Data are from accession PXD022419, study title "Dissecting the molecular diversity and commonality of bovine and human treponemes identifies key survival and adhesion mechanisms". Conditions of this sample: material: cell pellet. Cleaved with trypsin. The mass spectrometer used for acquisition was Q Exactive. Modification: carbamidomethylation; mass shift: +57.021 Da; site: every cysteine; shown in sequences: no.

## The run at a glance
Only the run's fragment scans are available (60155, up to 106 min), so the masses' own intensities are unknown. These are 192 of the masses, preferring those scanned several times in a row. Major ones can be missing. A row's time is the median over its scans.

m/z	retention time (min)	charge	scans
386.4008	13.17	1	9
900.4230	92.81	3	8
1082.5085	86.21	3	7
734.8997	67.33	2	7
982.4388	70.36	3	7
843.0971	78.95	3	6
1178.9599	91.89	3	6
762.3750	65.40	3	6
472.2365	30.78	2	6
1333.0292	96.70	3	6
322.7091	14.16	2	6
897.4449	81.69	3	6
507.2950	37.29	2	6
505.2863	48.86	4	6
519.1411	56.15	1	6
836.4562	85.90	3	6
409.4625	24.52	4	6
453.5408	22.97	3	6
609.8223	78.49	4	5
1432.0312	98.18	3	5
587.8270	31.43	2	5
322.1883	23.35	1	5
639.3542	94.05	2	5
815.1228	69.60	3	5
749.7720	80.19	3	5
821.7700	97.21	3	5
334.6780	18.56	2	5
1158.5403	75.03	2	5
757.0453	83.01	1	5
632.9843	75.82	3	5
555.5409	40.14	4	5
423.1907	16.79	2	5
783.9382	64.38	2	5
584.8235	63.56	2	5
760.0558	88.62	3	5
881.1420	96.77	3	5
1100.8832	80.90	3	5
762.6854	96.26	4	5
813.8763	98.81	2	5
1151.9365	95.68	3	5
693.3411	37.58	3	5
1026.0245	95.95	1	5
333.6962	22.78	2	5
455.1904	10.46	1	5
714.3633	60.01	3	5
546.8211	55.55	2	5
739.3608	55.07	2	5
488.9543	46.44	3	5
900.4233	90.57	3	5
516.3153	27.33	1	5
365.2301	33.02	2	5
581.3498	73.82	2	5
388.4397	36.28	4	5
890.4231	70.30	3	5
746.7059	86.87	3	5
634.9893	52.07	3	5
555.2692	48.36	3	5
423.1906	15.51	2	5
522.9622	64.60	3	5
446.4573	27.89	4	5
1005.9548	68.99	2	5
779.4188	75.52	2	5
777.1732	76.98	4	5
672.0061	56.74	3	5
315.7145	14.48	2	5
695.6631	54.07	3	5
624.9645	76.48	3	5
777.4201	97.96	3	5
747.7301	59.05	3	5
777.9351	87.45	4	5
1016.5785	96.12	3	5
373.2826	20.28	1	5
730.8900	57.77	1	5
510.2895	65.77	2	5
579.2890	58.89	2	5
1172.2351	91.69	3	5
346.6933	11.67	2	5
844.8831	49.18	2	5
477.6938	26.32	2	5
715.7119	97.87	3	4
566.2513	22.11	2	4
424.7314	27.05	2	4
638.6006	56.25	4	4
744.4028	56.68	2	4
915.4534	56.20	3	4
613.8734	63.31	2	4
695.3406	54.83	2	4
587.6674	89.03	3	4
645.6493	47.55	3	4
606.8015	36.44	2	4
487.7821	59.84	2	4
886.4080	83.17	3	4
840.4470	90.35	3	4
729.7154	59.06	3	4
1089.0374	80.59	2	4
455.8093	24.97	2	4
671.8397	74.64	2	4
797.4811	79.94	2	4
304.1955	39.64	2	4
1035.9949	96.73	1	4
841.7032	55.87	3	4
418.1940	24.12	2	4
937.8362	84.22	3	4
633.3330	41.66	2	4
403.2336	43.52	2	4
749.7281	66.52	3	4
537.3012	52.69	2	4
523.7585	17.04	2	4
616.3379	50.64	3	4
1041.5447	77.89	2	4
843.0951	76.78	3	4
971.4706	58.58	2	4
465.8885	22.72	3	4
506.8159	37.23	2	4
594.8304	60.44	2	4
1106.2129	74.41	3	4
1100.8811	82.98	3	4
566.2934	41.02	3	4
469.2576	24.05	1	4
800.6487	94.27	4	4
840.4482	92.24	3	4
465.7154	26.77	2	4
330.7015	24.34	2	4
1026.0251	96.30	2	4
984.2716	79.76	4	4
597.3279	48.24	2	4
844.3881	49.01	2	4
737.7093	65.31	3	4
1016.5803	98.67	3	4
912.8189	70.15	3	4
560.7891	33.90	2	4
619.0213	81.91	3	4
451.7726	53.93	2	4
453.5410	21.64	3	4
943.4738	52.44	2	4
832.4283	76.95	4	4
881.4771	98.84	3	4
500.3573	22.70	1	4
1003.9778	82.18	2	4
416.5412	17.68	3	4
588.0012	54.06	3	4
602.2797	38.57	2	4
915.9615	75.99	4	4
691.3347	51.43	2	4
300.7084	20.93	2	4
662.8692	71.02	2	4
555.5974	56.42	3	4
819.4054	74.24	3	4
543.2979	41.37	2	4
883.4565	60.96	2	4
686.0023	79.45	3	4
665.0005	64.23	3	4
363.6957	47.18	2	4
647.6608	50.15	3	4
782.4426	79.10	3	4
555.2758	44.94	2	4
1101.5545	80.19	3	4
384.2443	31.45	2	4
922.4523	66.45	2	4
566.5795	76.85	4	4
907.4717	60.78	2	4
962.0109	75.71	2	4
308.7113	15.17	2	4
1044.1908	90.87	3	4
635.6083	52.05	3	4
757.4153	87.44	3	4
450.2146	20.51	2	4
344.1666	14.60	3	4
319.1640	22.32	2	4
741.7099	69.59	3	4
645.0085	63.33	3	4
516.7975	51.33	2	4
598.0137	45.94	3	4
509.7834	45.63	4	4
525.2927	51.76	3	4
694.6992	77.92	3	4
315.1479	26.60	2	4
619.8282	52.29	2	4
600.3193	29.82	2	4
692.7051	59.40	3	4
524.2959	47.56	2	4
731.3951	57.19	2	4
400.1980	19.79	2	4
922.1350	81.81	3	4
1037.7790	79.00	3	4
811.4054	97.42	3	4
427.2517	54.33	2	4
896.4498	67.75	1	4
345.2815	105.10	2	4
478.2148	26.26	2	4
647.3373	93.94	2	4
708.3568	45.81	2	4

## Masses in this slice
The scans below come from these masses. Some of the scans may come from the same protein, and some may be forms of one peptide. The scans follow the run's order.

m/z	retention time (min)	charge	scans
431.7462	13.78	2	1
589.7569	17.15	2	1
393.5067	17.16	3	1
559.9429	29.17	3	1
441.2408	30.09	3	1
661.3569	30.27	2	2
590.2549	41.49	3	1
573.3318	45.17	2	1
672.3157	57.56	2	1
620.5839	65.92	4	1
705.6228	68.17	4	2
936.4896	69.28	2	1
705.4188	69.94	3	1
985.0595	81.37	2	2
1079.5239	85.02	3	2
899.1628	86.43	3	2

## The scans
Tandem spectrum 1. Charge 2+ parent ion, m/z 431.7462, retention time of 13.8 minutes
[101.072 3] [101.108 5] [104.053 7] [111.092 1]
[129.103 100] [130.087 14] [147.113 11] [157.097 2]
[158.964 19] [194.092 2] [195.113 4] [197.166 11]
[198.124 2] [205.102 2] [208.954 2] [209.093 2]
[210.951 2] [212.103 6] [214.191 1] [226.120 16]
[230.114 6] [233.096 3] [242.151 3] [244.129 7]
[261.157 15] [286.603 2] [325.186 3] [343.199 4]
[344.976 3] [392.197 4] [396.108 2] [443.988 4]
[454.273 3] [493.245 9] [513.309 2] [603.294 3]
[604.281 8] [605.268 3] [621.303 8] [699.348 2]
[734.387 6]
Peaks accounted for: y(1) (147.113) | y(2) (261.157) | y(3) (392.197) | y(4) (493.245) | y(5) (621.303) | y(6) (734.387) | y(1)-H2O (129.103) | y(1)-NH3 (130.087) | y(2)-NH3 (244.129) | y(5)-H2O (603.294) | y(5)-NH3 (604.281) | b(6)-NH3 (699.348) | a(1) (101.108) | a(2) (214.191) | IQT-H2O internal (325.186) | IQT internal (343.199) | imm(Q) (101.072) | imm(M) (104.053)
Top candidate: KIQTMNK
Reliability: almost certain
Source protein: Glutamate--tRNA ligase (gltX, A0A0B7GWK5, Treponema phagedenis)

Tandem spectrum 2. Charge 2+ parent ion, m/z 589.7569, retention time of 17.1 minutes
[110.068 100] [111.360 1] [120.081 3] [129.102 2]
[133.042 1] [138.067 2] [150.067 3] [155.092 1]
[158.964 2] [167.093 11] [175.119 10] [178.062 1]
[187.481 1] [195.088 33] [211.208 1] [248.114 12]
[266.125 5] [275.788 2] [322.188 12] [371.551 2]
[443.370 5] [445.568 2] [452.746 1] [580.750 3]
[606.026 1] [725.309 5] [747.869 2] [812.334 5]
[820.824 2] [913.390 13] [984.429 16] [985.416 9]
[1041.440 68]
Peaks accounted for: y(1) (175.119) | y(2) (322.188) | y(5) (725.309) | y(6) (812.334) | y(7) (913.390) | y(8) (984.429) | y(9) (1041.440) | b(2) (195.088) | b(3) (266.125) | b(3)-H2O (248.114) | a(2) (167.093) | p-H2O++ (580.750) | imm(F) (120.081) | imm(C(cam)) (133.042)
Top candidate: HGATSCNEFR
Reliability: almost certain
Source protein: Glutamate--tRNA ligase (gltX, A0A0B7GWK5, Treponema phagedenis)

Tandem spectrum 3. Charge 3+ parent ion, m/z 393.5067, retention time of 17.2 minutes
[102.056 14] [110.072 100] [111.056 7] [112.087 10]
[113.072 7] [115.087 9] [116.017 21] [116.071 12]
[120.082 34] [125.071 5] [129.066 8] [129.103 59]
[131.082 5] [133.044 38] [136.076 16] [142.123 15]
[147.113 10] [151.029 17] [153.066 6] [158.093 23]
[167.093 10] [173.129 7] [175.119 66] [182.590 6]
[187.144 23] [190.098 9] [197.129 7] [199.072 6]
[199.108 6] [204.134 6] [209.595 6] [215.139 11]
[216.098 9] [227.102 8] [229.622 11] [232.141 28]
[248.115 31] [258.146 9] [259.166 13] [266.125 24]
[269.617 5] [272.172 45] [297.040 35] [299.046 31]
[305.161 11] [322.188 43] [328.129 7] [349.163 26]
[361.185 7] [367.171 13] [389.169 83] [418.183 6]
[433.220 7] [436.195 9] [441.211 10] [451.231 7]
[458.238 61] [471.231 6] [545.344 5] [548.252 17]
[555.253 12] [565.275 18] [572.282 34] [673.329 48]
Same neutral mass as scan 2, in a different charge state and at about the same time. Recurring here: scan 2's b(3), y(1) and y(2).
Peaks accounted for: y(1) (175.119) | y(2) (322.188) | y(3) (451.231) | y(4) (565.275) | b(3) (266.125) | b(4) (367.171) | y(1)-NH3 (158.093) | y(2)-NH3 (305.161) | y(3)-H2O (433.220) | y(4)-NH3 (548.252) | b(3)-H2O (248.115) | b(4)-H2O (349.163) | b(5)-H2O (436.195) | a(2) (167.093) | imm(E) (102.056) | imm(H) (110.072) | imm(R-NH3) (112.087) | imm(F) (120.082) | imm(C(cam)) (133.044)
Top candidate: HGATSCNEFR
Reliability: almost certain
Source protein: Glutamate--tRNA ligase (gltX, A0A0B7GWK5, Treponema phagedenis)
Probable co-eluting peptide: ITNPEGR, charge 2, m/z 393.71; its peaks: b(2) (215.139) | y(2) (232.141) | y(3) (361.185) | y(4) (458.238) | y(5) (572.282) | y(6) (673.329)

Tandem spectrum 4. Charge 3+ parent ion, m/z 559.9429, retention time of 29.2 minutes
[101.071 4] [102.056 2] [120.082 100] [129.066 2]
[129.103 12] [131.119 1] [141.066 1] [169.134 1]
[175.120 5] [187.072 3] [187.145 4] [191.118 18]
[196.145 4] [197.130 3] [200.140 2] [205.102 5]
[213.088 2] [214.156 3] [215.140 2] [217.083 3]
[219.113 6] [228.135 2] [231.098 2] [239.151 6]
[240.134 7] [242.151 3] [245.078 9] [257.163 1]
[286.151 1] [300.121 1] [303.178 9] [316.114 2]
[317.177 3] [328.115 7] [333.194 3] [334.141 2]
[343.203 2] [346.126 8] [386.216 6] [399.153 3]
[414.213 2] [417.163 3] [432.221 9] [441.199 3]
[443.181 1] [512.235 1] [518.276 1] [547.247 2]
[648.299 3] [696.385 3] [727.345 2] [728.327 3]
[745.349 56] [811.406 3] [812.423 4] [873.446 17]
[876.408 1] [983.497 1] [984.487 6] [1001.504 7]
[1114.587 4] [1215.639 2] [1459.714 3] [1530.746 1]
Peaks accounted for: y(1) (175.120) | y(2) (303.178) | y(3) (432.221) | y(4) (547.247) | y(5) (648.299) | y(6) (745.349) | y(7) (873.446) | y(8) (1001.504) | y(9) (1114.587) | y(10) (1215.639) | y(12) (1459.714) | y(13) (1530.746) | b(2) (219.113) | b(3) (334.141) | y(2)-NH3 (286.151) | y(3)-H2O (414.213) | y(6)-H2O (727.345) | y(6)-NH3 (728.327) | y(8)-H2O (983.497) | y(8)-NH3 (984.487) | a(2) (191.118) | AD internal (187.072) | TL-CO internal (187.145) | TL-H2O internal (197.130) | ET-H2O internal (213.088) | LQ-CO internal (214.156) | TL internal (215.140) | TD internal (217.083) | ET internal (231.098) | LQ internal (242.151) | DE internal (245.078) | QK internal (257.163) | ADE internal (316.114) | DET-H2O internal (328.115) | DET internal (346.126) | ADET internal (417.163) | PTDE internal (443.181) | imm(Q) (101.071) | imm(E) (102.056) | imm(F) (120.082)
Top candidate: FADETLQKPTDEQR
Reliability: almost certain
Source protein: Glutamate--tRNA ligase (gltX, A0A0B7GWK5, Treponema phagedenis)

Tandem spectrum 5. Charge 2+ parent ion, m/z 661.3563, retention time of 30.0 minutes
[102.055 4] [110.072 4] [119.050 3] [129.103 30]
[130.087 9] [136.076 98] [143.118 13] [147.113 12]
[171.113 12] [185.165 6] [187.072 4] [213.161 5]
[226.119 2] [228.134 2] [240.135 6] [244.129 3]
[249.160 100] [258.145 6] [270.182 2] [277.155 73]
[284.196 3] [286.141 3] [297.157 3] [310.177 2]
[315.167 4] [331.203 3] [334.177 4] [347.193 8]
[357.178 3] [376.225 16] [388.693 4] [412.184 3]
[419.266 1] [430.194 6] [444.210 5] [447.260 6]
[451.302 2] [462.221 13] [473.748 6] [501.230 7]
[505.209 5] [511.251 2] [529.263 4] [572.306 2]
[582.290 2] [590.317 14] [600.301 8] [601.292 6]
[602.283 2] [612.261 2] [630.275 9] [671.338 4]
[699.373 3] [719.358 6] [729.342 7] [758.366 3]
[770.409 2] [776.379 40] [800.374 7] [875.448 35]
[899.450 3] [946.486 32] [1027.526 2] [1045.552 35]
Peaks accounted for: y(1) (147.113) | y(3) (347.193) | y(4) (462.221) | y(5) (590.317) | y(6) (719.358) | y(7) (776.379) | y(7)++ (388.693) | y(8) (875.448) | y(9) (946.486) | y(9)++ (473.748) | y(10) (1045.552) | b(2) (277.155) | b(3) (376.225) | b(4) (447.260) | y(1)-H2O (129.103) | y(1)-NH3 (130.087) | y(2)-H2O (258.145) | y(4)-H2O (444.210) | y(5)-H2O (572.306) | y(7)-H2O (758.366) | a(2) (249.160) | a(4) (419.266) | VA-CO internal (143.118) | VA internal (171.113) | LV-CO internal (185.165) | GE internal (187.072) | LV internal (213.161) | AVG internal (228.134) | KD internal (244.129) | VAV internal (270.182) | LVA internal (284.196) | VGE internal (286.141) | GEK-H2O internal (297.157) | GEK internal (315.167) | AVGE internal (357.178) | GEKD internal (430.194) | imm(E) (102.055) | imm(Y) (136.076)
Top candidate: YLVAVGEKDAEK
Reliability: almost certain
Source protein: Small ribosomal subunit protein bS20 (rpsT, A0A0B7GX13, Treponema phagedenis)

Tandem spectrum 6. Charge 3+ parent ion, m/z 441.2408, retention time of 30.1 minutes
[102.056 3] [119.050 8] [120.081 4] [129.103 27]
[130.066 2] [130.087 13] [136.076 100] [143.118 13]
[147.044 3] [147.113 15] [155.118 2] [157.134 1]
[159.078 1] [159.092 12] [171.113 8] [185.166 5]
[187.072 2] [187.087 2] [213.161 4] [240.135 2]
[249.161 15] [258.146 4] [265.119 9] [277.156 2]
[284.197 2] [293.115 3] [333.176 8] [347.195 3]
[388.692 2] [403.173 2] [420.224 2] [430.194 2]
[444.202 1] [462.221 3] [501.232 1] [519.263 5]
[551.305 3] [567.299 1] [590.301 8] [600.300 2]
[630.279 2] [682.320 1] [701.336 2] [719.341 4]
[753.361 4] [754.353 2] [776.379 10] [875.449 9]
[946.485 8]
The same neutral mass as scan 5, at another charge and at about the same time. Recurring here: that scan's b(2), y(1), y(3), y(4), y(7), y(7)++, y(8) and y(9).
Peaks accounted for: y(1) (147.113) | y(3) (347.195) | y(4) (462.221) | y(7) (776.379) | y(7)++ (388.692) | y(8) (875.449) | y(9) (946.485) | b(2) (277.156) | y(1)-H2O (129.103) | y(1)-NH3 (130.087) | y(2)-H2O (258.146) | a(2) (249.161) | VA-CO internal (143.118) | GE-CO internal (159.078) | VA internal (171.113) | LV-CO internal (185.166) | GE internal (187.072) | LV internal (213.161) | LVA internal (284.197) | GEKD internal (430.194) | imm(E) (102.056) | imm(Y) (136.076)
Top candidate: YLVAVGEKDAEK
Reliability: almost certain
Source protein: Small ribosomal subunit protein bS20 (rpsT, A0A0B7GX13, Treponema phagedenis)

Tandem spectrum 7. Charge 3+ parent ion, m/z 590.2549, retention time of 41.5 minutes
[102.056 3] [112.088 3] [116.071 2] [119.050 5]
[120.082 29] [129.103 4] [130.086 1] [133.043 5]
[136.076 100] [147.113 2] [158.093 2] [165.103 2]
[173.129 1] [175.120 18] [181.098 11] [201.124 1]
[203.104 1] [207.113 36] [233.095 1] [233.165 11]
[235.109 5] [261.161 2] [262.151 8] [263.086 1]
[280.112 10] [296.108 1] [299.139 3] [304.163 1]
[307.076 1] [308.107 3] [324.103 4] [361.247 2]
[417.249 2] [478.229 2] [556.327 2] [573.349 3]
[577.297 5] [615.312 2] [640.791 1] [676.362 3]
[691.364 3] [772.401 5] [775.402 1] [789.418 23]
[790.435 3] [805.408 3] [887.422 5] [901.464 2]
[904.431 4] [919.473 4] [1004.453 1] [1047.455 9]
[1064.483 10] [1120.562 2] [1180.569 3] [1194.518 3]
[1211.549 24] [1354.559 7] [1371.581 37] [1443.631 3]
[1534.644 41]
Peaks accounted for: y(1) (175.120) | y(2) (304.163) | y(3) (417.249) | y(4) (573.349) | y(6) (789.418) | y(8) (1064.483) | y(9) (1211.549) | y(10) (1371.581) | y(11) (1534.644) | b(2) (235.109) | y(1)-NH3 (158.093) | y(4)-NH3 (556.327) | y(6)-NH3 (772.401) | y(7)-NH3 (887.422) | y(8)-NH3 (1047.455) | y(9)-NH3 (1194.518) | y(10)-NH3 (1354.559) | a(2) (207.113) | CF-CO internal (280.112) | YC-CO internal (296.108) | CF internal (308.107) | YC internal (324.103) | imm(E) (102.056) | imm(R-NH3) (112.088) | imm(F) (120.082) | imm(C(cam)) (133.043) | imm(Y) (136.076)
Top candidate: AYYCFCDSERLER
Reliability: almost certain
Source protein: Glutamate--tRNA ligase (gltX, A0A0B7GWK5, Treponema phagedenis)
Probable co-eluting peptide: FIEVSNETIK, charge 2, m/z 590.32; its peaks: y(1) (147.113) | b(2) (261.161) | y(3) (361.247) | y(6) (691.364) | y(7) (790.435) | y(8) (919.473)

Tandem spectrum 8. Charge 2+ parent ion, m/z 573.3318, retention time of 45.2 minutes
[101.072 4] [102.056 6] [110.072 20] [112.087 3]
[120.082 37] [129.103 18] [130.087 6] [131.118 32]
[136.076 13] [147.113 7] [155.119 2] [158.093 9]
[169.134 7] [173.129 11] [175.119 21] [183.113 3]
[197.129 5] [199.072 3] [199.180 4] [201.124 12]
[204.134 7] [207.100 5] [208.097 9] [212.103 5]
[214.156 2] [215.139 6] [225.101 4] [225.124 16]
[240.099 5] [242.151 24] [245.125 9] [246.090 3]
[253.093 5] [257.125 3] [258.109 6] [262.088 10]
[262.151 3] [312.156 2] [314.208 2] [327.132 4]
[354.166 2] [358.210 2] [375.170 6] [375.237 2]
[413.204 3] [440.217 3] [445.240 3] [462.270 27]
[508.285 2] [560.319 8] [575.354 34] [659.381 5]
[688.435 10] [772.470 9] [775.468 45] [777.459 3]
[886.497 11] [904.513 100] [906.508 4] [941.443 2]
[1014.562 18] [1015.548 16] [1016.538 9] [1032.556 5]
Peaks accounted for: y(1) (175.119) | y(2) (262.151) | y(3) (375.237) | y(4) (462.270) | y(5) (575.354) | y(6) (688.435) | y(7) (775.468) | y(8) (904.513) | b(2) (242.151) | y(1)-NH3 (158.093) | y(2)-NH3 (245.125) | y(3)-NH3 (358.210) | y(4)-NH3 (445.240) | y(8)-H2O (886.497) | y(9)-H2O (1014.562) | y(9)-NH3 (1015.548) | b(2)-NH3 (225.124) | b(3)-NH3 (354.166) | b(4)-H2O (440.217) | a(2) (214.156) | SI-CO internal (173.129) | SI-H2O internal (183.113) | SI internal (201.124) | QE-H2O internal (240.099) | QE internal (258.109) | SII internal (314.208) | imm(Q) (101.072) | imm(E) (102.056) | imm(R-NH3) (112.087)
Top candidate: IQESIISISR
Reliability: almost certain
Source protein: HAMP domain protein (Modular protein) (FUT82_00630, A0A0B7GU10, Treponema phagedenis)

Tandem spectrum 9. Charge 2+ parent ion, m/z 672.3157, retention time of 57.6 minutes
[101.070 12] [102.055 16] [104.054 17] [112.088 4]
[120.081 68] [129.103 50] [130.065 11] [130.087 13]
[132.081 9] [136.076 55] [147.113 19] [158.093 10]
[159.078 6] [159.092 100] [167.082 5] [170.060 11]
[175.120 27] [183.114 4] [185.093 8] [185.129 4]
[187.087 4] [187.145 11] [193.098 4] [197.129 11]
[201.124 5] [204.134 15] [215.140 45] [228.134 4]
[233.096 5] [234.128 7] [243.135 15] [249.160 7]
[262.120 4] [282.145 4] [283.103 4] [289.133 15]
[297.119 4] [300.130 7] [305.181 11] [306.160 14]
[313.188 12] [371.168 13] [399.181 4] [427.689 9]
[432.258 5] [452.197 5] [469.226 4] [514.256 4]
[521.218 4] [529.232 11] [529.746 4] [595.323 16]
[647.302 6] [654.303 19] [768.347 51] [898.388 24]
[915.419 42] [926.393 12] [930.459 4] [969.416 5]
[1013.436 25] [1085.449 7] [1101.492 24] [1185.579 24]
Peaks accounted for: y(1) (175.120) | y(2) (306.160) | y(3) (469.226) | y(5) (654.303) | y(6) (768.347) | y(7) (915.419) | y(8) (1101.492) | b(2) (243.135) | y(1)-NH3 (158.093) | y(2)-NH3 (289.133) | y(3)-NH3 (452.197) | y(7)-NH3 (898.388) | a(2) (215.140) | FN internal (262.120) | NGQ internal (300.130) | imm(Q) (101.070) | imm(E) (102.055) | imm(M) (104.054) | imm(R-NH3) (112.088) | imm(F) (120.081) | imm(Y) (136.076) | imm(W) (159.092)
Top candidate: LEWFNGQYMR
Reliability: almost certain
Source protein: Glutamate--tRNA ligase (gltX, A0A0B7GWK5, Treponema phagedenis)

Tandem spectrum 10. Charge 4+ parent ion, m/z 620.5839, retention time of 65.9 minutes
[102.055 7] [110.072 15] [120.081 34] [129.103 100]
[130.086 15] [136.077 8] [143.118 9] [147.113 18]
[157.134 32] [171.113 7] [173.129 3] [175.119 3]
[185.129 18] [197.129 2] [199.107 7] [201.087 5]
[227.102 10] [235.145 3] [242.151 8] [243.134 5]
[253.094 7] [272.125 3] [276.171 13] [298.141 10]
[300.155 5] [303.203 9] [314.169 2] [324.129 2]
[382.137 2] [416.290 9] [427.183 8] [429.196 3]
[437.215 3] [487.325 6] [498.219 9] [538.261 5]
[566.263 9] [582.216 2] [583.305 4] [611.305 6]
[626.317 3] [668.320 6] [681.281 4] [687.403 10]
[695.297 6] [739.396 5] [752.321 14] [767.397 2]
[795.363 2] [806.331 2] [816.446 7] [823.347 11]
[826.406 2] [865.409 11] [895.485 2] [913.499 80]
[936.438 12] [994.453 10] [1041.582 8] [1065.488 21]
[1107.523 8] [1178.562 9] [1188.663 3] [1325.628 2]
Peaks accounted for: y(1) (147.113) | y(3) (303.203) | y(4) (416.290) | y(5) (487.325) | y(7) (687.403) | y(8) (816.446) | y(9) (913.499) | y(10) (1041.582) | y(11) (1188.663) | b(2) (185.129) | b(3) (242.151) | b(8) (865.409) | b(9) (936.438) | b(11) (1178.562) | y(1)-H2O (129.103) | y(1)-NH3 (130.086) | y(9)-H2O (895.485) | a(2) (157.134) | GL-CO internal (143.118) | GL internal (171.113) | PE-CO internal (199.107) | EA internal (201.087) | PE internal (227.102) | LE internal (243.134) | HD internal (253.094) | AEA internal (272.125) | FK internal (276.171) | PEA internal (298.141) | GLE internal (300.155) | ALE internal (314.169) | HDA internal (324.129) | EHD internal (382.137) | PEAE internal (427.183) | GLEE internal (429.196) | HDAL internal (437.215) | PEAEA internal (498.219) | PEAEAL internal (611.305) | imm(E) (102.055) | imm(H) (110.072) | imm(F) (120.081)
Top candidate: IAGLEEHDALEIFKPEAEALGVK
Reliability: almost certain
Source protein: Glutamate--tRNA ligase (gltX, A0A0B7GWK5, Treponema phagedenis)

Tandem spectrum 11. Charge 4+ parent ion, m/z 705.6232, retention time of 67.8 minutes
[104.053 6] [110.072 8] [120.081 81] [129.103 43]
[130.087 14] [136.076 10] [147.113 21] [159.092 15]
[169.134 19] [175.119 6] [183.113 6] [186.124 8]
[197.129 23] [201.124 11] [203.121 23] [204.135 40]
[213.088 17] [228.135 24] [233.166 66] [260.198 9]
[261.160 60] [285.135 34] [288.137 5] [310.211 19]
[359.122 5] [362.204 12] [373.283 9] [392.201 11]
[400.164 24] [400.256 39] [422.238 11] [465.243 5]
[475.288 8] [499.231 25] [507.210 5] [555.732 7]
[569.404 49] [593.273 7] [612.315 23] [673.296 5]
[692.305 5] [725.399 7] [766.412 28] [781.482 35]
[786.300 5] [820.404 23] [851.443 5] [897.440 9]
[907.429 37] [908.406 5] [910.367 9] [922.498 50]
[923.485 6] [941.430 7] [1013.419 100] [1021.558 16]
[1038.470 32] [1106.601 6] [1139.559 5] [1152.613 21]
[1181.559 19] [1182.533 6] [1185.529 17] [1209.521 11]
Peaks accounted for: y(1) (147.113) | y(2) (260.198) | y(3) (373.283) | y(5) (569.404) | y(7) (781.482) | b(2) (285.135) | b(3) (400.164) | b(4) (499.231) | b(5) (612.315) | b(6) (725.399) | b(8) (897.440) | y(1)-H2O (129.103) | y(1)-NH3 (130.087) | y(10)-NH3 (1106.601) | y(20)-NH3++ (1152.613) | PVL internal (310.211) | NED internal (359.122) | HDVL internal (465.243) | imm(H) (110.072) | imm(F) (120.081) | imm(W) (159.092)
Top candidate: FHDVLLGDIEWKNEDINPDPVLLK
Reliability: almost certain
Source protein: Glutamate--tRNA ligase (gltX, A0A0B7GWK5, Treponema phagedenis)

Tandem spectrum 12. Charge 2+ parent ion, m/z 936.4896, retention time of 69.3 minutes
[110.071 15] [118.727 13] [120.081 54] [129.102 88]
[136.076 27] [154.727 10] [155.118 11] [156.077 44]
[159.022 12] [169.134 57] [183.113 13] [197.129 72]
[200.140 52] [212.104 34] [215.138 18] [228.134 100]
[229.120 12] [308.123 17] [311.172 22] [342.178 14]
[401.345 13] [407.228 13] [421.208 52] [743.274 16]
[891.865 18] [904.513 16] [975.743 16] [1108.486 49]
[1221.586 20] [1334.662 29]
Peaks accounted for: y(1) (156.077) | y(9) (1108.486) | y(10) (1221.586) | y(11) (1334.662) | b(2) (228.134) | b(3) (342.178) | a(2) (200.140) | PV-CO internal (169.134) | PV internal (197.129) | NP internal (212.104) | NPV internal (311.172) | imm(H) (110.071) | imm(F) (120.081)
Top candidate: NLNPVILFFQSEGEKH
Reliability: highly likely
Source protein: SH3 domain-containing protein (FUT82_12605, A0AAE6IV36, Treponema phagedenis)

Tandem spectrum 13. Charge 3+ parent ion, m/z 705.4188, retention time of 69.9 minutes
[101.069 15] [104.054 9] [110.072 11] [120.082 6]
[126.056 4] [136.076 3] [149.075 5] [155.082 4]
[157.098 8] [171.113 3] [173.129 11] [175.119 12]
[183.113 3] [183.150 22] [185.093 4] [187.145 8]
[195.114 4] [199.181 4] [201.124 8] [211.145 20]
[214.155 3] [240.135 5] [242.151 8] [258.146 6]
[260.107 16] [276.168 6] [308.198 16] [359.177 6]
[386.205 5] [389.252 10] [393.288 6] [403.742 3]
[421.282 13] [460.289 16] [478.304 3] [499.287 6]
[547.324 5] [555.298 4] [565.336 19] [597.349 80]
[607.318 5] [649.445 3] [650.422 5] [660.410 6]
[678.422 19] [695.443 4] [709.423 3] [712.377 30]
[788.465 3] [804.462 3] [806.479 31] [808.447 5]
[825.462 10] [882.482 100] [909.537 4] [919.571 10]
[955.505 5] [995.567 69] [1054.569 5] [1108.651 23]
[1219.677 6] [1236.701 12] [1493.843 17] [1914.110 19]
Peaks accounted for: y(1) (175.119) | y(2) (276.168) | y(3) (389.252) | y(4) (460.289) | y(5) (597.349) | y(6) (712.377) | y(7) (825.462) | y(8) (882.482) | y(9) (995.567) | y(10) (1108.651) | y(11) (1236.701) | y(14) (1493.843) | y(18) (1914.110) | b(2) (201.124) | b(7) (678.422) | y(11)-NH3 (1219.677) | b(2)-H2O (183.113) | b(7)-H2O (660.410) | a(2) (173.129) | a(7) (650.422) | SP-CO internal (157.098) | IG internal (171.113) | PL-CO internal (183.150) | SP internal (185.093) | PP internal (195.114) | PL internal (211.145) | IQ-CO internal (214.155) | IGS-H2O internal (240.135) | IQ internal (242.151) | IGS internal (258.146) | PPL internal (308.198) | GSIQ internal (386.205) | PPLI internal (421.282) | PPLIG internal (478.304) | PPLIGS internal (565.336) | imm(H) (110.072)
Top candidate: ISPPLIGSIQILGIDHAITR
Reliability: almost certain
Source protein: Glutamate--tRNA ligase (gltX, A0A0B7GWK5, Treponema phagedenis)

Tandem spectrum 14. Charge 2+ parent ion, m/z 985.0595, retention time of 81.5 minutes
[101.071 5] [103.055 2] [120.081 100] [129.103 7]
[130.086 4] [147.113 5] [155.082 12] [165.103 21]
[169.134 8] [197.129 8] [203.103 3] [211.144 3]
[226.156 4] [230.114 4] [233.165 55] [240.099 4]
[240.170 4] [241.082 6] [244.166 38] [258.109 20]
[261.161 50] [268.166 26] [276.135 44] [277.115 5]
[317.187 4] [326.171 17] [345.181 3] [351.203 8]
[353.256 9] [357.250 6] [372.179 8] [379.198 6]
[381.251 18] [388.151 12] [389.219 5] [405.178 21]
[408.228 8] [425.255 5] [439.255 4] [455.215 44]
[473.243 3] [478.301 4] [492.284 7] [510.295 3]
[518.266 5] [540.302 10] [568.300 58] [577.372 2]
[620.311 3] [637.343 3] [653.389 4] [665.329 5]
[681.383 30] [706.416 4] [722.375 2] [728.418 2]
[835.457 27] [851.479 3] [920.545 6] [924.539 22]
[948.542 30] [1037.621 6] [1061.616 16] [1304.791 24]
Peaks accounted for: y(1) (147.113) | y(2) (244.166) | y(3) (357.250) | y(6) (728.418) | y(8) (924.539) | y(9) (1037.621) | y(12) (1304.791) | b(2) (261.161) | b(3) (408.228) | b(5) (665.329) | y(1)-H2O (129.103) | y(1)-NH3 (130.086) | y(2)-H2O (226.156) | a(2) (233.165) | PGL internal (268.166) | PVE internal (326.171) | EEI internal (372.179) | PGLL internal (381.251) | LFQ internal (389.219) | FQE internal (405.178) | LPVE internal (439.255) | PVEE internal (455.215) | PGLLP internal (478.301) | PVEEI internal (568.300) | PGLLPV internal (577.372) | PVEEII internal (681.383) | imm(Q) (101.071) | imm(F) (120.081)
Top candidate: FLFQEPGLLPVEEIIPK
Reliability: almost certain
Source protein: Glutamate--tRNA ligase (gltX, A0A0B7GWK5, Treponema phagedenis)

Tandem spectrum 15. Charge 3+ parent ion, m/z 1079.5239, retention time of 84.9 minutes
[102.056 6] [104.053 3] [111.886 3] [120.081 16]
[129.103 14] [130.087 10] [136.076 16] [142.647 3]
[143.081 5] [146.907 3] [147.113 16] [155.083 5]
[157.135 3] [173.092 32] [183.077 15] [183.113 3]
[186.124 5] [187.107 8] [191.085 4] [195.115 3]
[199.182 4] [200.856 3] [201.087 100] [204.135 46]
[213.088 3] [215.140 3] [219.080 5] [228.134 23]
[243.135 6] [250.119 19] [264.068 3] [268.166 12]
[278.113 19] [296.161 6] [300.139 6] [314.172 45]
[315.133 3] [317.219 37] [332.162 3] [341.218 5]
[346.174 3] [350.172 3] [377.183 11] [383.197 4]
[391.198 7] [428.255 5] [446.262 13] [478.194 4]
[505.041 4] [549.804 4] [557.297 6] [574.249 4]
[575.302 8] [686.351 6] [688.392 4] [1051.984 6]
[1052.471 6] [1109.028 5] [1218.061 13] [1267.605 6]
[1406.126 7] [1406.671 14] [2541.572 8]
Peaks accounted for: y(1) (147.113) | y(2) (204.135) | y(3) (317.219) | y(4) (446.262) | y(5) (575.302) | y(6) (688.392) | y(18)++ (1051.984) | b(2) (201.087) | b(3) (314.172) | y(1)-H2O (129.103) | y(1)-NH3 (130.087) | y(2)-H2O (186.124) | y(2)-NH3 (187.107) | y(4)-H2O (428.255) | y(5)-H2O (557.297) | b(2)-H2O (183.077) | b(3)-H2O (296.161) | b(6)-H2O (686.351) | a(1) (102.056) | a(2) (173.092) | SM-CO internal (191.085) | TL internal (215.140) | SM internal (219.080) | IN internal (228.134) | LE internal (243.135) | NY-CO internal (250.119) | NY internal (278.113) | SML internal (332.162) | IIN internal (341.218) | YVS internal (350.172) | NYV internal (377.183) | INY internal (391.198) | imm(M) (104.053) | imm(F) (120.081) | imm(Y) (136.076)
Top candidate: EAIINYVSMLGCSYEEGRDLFTLEELGK
Reliability: highly likely
Source protein: Glutamate--tRNA ligase (gltX, A0A0B7GWK5, Treponema phagedenis)

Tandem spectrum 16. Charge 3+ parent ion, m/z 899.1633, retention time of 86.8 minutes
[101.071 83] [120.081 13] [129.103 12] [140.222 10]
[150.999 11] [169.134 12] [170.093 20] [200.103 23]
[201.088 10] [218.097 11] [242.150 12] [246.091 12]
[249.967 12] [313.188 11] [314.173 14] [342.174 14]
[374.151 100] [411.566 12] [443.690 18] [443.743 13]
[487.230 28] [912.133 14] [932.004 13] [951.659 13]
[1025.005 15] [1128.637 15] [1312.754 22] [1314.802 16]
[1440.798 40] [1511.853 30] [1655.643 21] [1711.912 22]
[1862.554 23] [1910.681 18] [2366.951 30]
Peaks accounted for: nothing assigned
Top candidate: no reliable match
Seems to contain ions of: NMQLIEALAQAAGAAIGASRPVAETLK, charge 3, m/z 898.83; its peaks: b(2) (246.091) | b(3) (374.151) | b(4) (487.230) | y(11) (1128.637) | y(13) (1312.754) | y(16) (1511.853)

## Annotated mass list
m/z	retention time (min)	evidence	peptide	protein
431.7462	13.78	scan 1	KIQTMNK	gltX
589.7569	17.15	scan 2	HGATSCNEFR	gltX
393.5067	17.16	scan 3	HGATSCNEFR	gltX
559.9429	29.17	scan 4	FADETLQKPTDEQR	gltX
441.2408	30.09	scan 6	YLVAVGEKDAEK	rpsT
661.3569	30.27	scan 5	YLVAVGEKDAEK	rpsT
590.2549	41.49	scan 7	AYYCFCDSERLER	gltX
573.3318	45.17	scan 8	IQESIISISR	HAMP domain protein (Modular protein) (A0A0B7GU10)
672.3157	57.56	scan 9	LEWFNGQYMR	gltX
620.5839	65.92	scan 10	IAGLEEHDALEIFKPEAEALGVK	gltX
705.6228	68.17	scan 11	FHDVLLGDIEWKNEDINPDPVLLK	gltX
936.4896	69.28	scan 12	NLNPVILFFQSEGEKH	SH3 domain-containing protein (A0AAE6IV36)
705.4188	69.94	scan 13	ISPPLIGSIQILGIDHAITR	gltX
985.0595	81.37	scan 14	FLFQEPGLLPVEEIIPK	gltX
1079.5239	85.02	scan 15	EAIINYVSMLGCSYEEGRDLFTLEELGK	gltX
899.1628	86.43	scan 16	unlabelled	-

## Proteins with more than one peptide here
- Scans 1, 2, 3, 4, 7, 9, 10, 11, 13, 14 and 15: 10 peptides of Glutamate--tRNA ligase (gltX, A0A0B7GWK5, Treponema phagedenis). These scans cover residues 103-115, 118-124, 165-188, 256-265, 272-299, 318-327, 363-376, 402-418, 439-461 and 478-497 of its 506 residues.